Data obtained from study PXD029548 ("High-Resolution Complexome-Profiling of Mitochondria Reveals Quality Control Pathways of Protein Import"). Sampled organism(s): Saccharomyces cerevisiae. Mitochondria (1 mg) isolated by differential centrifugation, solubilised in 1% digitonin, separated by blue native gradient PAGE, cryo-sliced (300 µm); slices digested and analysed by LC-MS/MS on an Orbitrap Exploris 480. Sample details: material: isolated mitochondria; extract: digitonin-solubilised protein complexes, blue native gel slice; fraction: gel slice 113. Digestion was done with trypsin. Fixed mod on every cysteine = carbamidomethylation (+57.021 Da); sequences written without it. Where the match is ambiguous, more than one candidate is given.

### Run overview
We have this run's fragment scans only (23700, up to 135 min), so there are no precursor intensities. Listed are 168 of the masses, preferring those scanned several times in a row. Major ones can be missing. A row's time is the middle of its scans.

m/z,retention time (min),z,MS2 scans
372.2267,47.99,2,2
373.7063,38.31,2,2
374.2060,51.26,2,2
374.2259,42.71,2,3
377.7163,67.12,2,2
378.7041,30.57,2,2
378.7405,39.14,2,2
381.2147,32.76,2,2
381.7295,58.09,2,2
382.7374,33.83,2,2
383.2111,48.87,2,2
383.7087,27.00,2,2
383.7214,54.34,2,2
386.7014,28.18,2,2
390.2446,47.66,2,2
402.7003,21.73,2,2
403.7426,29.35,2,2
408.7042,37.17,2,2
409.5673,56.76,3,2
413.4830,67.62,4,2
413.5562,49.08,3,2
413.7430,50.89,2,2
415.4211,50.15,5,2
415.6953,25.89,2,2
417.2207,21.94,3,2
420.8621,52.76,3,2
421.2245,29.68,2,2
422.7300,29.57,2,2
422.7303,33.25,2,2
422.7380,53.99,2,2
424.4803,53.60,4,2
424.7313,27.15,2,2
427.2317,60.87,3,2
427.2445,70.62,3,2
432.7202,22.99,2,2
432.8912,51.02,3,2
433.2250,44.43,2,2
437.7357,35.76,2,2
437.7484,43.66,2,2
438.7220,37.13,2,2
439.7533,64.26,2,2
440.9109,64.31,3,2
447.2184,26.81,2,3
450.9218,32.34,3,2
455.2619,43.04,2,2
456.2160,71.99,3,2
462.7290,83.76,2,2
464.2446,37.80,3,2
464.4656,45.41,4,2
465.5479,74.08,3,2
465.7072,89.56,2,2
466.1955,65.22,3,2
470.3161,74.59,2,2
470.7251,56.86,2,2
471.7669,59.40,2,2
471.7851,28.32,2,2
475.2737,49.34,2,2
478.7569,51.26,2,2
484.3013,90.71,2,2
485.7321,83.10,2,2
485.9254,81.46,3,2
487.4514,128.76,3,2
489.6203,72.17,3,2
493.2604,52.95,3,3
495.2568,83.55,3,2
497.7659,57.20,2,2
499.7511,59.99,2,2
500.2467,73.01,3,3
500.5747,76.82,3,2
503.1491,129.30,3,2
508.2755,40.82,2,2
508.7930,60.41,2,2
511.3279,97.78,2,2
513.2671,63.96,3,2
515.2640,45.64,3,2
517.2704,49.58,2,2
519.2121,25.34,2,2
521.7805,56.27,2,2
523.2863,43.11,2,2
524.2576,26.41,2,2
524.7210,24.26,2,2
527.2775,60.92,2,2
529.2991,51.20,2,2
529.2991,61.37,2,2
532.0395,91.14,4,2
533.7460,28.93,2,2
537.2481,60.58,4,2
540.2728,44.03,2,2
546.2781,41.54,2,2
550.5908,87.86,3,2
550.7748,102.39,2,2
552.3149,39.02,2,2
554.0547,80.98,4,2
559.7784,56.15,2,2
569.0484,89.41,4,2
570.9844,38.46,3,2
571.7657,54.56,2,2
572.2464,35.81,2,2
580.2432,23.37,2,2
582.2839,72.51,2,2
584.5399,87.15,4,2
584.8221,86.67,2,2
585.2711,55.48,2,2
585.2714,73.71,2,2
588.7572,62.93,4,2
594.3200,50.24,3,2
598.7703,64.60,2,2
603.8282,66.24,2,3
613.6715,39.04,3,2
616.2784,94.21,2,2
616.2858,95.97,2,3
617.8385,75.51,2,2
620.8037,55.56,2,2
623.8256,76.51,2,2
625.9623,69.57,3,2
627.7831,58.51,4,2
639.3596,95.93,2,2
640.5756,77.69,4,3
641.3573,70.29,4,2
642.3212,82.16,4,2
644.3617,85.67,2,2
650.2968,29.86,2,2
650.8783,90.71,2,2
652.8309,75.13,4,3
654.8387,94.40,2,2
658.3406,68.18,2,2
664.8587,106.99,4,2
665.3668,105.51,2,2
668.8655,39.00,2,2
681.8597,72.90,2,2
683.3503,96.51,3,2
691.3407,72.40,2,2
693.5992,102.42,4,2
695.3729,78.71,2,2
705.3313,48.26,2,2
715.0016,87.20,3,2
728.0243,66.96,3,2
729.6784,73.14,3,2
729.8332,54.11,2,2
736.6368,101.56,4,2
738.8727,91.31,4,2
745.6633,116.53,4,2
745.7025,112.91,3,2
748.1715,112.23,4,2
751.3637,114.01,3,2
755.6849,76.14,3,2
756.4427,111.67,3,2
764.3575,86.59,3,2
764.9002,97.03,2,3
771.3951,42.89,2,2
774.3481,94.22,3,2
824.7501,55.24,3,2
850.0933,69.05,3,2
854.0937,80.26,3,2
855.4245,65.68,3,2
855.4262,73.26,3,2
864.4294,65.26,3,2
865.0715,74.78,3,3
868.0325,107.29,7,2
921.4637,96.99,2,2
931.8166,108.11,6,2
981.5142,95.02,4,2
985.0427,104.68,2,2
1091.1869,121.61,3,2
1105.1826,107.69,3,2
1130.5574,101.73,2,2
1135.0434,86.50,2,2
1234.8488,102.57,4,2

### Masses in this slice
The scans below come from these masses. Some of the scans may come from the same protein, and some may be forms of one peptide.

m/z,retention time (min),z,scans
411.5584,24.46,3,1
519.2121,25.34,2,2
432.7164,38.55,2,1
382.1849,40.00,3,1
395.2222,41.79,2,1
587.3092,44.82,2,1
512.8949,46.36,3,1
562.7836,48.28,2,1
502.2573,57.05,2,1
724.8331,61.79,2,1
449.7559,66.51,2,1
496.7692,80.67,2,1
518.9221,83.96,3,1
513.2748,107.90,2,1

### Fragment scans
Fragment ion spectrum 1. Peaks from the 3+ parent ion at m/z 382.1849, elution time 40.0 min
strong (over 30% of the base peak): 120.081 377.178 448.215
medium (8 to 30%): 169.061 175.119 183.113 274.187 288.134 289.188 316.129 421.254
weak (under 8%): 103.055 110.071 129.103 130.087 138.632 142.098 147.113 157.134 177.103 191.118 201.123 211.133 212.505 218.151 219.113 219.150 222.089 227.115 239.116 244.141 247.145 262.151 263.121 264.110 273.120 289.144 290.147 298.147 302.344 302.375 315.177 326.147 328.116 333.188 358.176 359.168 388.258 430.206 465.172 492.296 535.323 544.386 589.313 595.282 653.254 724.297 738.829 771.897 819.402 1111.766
Interpreted peaks: 175.119 y1 +R; 274.187 y2 +V; 421.254 y3 +F; 211.133 y3 2+; 492.296 y4 +A; 819.402 y7 +PDD; 326.147 b3 +STH; 653.254 b6 +PDD; 724.297 b7 +A; 589.313 y5-H2O; 298.147 a3; 328.116 int(PDD); 465.172 int(HPDD); 110.071 immonium H; 120.081 immonium F
Candidates, best first: {"STHPDDAFVR": "99%"}
Protein: Mitochondrial intermediate peptidase (OCT1, P35999)

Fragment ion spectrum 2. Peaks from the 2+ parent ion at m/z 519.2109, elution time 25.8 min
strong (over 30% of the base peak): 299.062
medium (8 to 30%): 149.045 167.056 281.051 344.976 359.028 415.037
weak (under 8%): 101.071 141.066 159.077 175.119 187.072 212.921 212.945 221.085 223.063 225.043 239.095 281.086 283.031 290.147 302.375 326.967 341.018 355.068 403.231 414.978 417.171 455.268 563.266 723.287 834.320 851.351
Interpreted peaks: 175.119 y1 +R; 290.147 y2 +D; 403.231 y3 +I; 563.266 y4 +C; 723.287 y5 +C; 851.351 y6 +Q; 187.072 b2 +GE; 834.320 y6-NH3; 417.171 y6-H2O 2+; 159.077 a2; 101.071 immonium Q
Candidates, best first: {"GEQCCIDR": "90%"}
Protein: Mitochondrial import inner membrane translocase subunit TIM12 (TIM12, P32830)

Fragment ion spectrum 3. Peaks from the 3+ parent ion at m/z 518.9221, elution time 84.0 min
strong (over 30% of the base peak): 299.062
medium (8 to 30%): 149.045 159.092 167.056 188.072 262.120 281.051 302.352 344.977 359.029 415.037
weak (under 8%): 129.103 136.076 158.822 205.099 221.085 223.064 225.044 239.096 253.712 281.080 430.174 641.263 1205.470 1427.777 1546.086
Interpreted peaks: -
Candidates, best first: not identified

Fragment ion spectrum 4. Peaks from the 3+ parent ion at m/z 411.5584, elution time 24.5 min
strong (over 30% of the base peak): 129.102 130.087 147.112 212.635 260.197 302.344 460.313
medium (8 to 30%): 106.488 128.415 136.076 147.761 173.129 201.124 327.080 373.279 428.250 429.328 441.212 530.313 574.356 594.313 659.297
Interpreted peaks: 147.112 y1 +K; 260.197 y2 +L; 373.279 y3 +I; 460.313 y4 +S; 574.356 y5 +N; 129.102 y1-H2O; 130.087 y1-NH3; 441.212 b4-NH3; 428.250 int(NSIL)
Candidates, best first: {"KNTNSNNSILK": "99%"}
Protein: Protein transport protein SBH1 (SBH1, P52870)

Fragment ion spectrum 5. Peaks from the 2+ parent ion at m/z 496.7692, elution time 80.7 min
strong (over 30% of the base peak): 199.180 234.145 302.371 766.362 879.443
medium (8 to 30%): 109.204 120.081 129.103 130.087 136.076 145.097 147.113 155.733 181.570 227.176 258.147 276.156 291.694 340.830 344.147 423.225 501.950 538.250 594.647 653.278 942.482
Interpreted peaks: 147.113 y1 +K; 276.156 y2 +E; 423.225 y3 +F; 538.250 y4 +D; 653.278 y5 +D; 766.362 y6 +L; 879.443 y7 +L; 227.176 b2 +IL; 129.103 y1-H2O; 130.087 y1-NH3; 258.147 y2-H2O; 199.180 a2; 344.147 int(LDD); 120.081 immonium F
Candidates, best first: {"ILLDDFEK": "99%"}
Protein: Mitochondrial intermediate peptidase (OCT1, P35999)

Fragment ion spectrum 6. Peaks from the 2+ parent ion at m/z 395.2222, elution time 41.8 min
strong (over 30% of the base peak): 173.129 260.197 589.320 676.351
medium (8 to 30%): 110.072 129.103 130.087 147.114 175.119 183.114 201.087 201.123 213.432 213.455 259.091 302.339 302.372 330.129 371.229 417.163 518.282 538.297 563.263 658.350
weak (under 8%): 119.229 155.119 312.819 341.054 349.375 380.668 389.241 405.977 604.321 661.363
Interpreted peaks: 147.114 y1 +K; 260.197 y2 +L; 389.241 y3 +E; 518.282 y4 +E; 589.320 y5 +A; 676.351 y6 +S; 201.123 b2 +LS; 129.103 y1-H2O; 130.087 y1-NH3; 371.229 y3-H2O; 183.114 b2-H2O; 173.129 a2; 201.087 int(AE); 259.091 int(EE); 330.129 int(AEE); 417.163 int(SAEE)
Candidates, best first: {"LSAEELK": "99%"}
Protein: Mitochondrial intermediate peptidase (OCT1, P35999)

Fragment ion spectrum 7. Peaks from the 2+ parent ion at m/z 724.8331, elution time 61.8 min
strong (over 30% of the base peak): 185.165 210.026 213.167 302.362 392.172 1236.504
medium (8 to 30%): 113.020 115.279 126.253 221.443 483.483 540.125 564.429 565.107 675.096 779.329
Interpreted peaks: 392.172 y3 +CGR; 779.329 y6 +SNW; 1236.504 y10; 185.165 a2
Candidates, best first: {"VLVDDQSNWCGR": "90%"}
Protein: Mitochondrial intermediate peptidase (OCT1, P35999)

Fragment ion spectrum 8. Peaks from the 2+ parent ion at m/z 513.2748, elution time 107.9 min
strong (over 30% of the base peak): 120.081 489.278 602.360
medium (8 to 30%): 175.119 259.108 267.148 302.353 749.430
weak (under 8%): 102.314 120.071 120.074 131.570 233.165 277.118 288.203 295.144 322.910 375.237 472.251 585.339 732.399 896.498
Interpreted peaks: 175.119 y1 +R; 288.203 y2 +L; 375.237 y3 +S; 489.278 y4 +N; 602.360 y5 +L; 749.430 y6 +F; 896.498 y7 +F; 277.118 b2 +(ac)-SF; 472.251 y4-NH3; 585.339 y5-NH3; 732.399 y6-NH3; 259.108 b2-H2O; 267.148 int(FF-CO); 295.144 int(FF); 120.081 immonium F
Candidates, best first: {"(ac)-SFFLNSLR": "99%"}
Protein: Mitochondrial import inner membrane translocase subunit TIM12 (TIM12, P32830)

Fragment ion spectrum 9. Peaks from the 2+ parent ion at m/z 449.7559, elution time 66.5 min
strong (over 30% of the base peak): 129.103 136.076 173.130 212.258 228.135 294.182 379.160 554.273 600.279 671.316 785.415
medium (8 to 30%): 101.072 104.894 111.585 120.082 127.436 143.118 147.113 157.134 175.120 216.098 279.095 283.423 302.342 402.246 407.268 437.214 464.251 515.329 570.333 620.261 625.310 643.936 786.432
Interpreted peaks: 147.113 y1 +K; 294.182 y2 +F; 407.268 y3 +L; 570.333 y4 +Y; 785.415 y6 +SQ; 129.103 y1-H2O; 173.130 a2; 379.160 int(SQY); 101.072 immonium Q; 120.082 immonium F; 136.076 immonium Y
Candidates, best first: {"ISQYLFK": "95%"}
Protein: Mitochondrial intermediate peptidase (OCT1, P35999)

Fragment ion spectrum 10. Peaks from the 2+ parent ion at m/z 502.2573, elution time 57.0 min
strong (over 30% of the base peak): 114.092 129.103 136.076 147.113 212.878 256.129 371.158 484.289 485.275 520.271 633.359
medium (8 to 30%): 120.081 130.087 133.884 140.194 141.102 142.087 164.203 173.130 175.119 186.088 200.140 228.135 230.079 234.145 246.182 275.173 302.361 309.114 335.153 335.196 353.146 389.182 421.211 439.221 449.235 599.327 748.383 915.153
Interpreted peaks: -
Candidates, best first: not identified

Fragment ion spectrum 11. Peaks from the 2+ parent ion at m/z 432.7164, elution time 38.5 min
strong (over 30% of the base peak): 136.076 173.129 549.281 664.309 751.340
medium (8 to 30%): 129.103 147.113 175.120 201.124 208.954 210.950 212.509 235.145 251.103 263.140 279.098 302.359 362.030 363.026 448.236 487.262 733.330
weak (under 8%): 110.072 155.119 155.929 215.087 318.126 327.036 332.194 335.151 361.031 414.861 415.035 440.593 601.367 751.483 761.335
Interpreted peaks: 175.120 y1 +R; 335.151 y2 +C; 448.236 y3 +L; 549.281 y4 +T; 664.309 y5 +D; 751.340 y6 +S; 201.124 b2 +LS; 318.126 y2-NH3; 733.330 y6-H2O; 173.129 a2
Candidates, best first: {"LSDTLCR": "99%"}
Protein: Mitochondrial intermediate peptidase (OCT1, P35999)

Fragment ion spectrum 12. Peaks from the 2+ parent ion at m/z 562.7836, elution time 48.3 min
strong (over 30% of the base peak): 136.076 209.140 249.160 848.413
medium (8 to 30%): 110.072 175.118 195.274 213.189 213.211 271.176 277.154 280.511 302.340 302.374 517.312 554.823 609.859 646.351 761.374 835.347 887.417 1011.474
Interpreted peaks: 175.118 y1 +R; 517.312 y5; 646.351 y6 +E; 761.374 y7 +D; 848.413 y8 +S; 1011.474 y9 +Y; 277.154 b2 +IY; 271.176 y2-NH3; 249.160 a2; 136.076 immonium Y
Candidates, best first: {"IYSDEATGLR": "99%"}
Protein: Protein transport protein SBH1 (SBH1, P52870)

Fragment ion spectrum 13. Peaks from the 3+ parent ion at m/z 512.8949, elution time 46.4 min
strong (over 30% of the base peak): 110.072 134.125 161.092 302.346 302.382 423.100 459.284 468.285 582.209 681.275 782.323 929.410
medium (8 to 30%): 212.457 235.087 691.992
Interpreted peaks: 582.209 y4; 681.275 y5 +V; 782.323 y6 +T; 929.410 y7 +F; 161.092 a2; 110.072 immonium H
Candidates, best first: {"TSNPAHFTVCCSR": "90%"}
Protein: Mitochondrial intermediate peptidase (OCT1, P35999)

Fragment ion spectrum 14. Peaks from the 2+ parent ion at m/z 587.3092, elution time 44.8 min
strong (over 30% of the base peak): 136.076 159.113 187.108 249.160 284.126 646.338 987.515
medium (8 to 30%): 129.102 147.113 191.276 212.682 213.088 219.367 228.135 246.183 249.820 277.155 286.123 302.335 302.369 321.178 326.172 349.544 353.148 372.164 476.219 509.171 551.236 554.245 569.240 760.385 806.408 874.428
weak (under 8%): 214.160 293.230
Interpreted peaks: 147.113 y1 +K; 321.178 y3 +SS; 646.338 y6 +PEV; 760.385 y7 +N; 874.428 y8 +N; 987.515 y9 +L; 187.108 b2 +SV; 129.102 y1-H2O; 159.113 a2; 326.172 int(PEV)
Candidates, best first: {"SVLNNPEVSSK": "99%"}
Protein: Mitochondrial intermediate peptidase (OCT1, P35999)

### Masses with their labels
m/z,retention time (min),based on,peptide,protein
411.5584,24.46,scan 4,KNTNSNNSILK,SBH1
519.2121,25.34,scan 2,GEQCCIDR,TIM12
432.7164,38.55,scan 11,LSDTLCR,OCT1
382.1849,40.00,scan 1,STHPDDAFVR,OCT1
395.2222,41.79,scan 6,LSAEELK,OCT1
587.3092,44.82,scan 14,SVLNNPEVSSK,OCT1
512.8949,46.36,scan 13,TSNPAHFTVCCSR,OCT1
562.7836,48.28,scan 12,IYSDEATGLR,SBH1
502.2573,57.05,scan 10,unknown,-
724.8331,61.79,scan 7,VLVDDQSNWCGR,OCT1
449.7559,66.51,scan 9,ISQYLFK,OCT1
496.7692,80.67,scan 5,ILLDDFEK,OCT1
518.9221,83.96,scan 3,unknown,-
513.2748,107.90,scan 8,(ac)-SFFLNSLR,TIM12

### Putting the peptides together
- Scans 1, 5, 6, 7, 9, 11, 13 and 14: 8 peptides of Mitochondrial intermediate peptidase (OCT1, P35999). These scans cover residues 65-71, 126-132, 142-151, 179-196, 200-207, 488-500 and 676-687 of its 772 residues.
- Scans 2 and 8: 2 peptides of Mitochondrial import inner membrane translocase subunit TIM12 (TIM12, P32830). These scans cover residues 2-9 and 58-65 of its 109 residues.
- Scans 4 and 12: 2 peptides of Protein transport protein SBH1 (SBH1, P52870). These scans cover residues 31-51 of its 82 residues.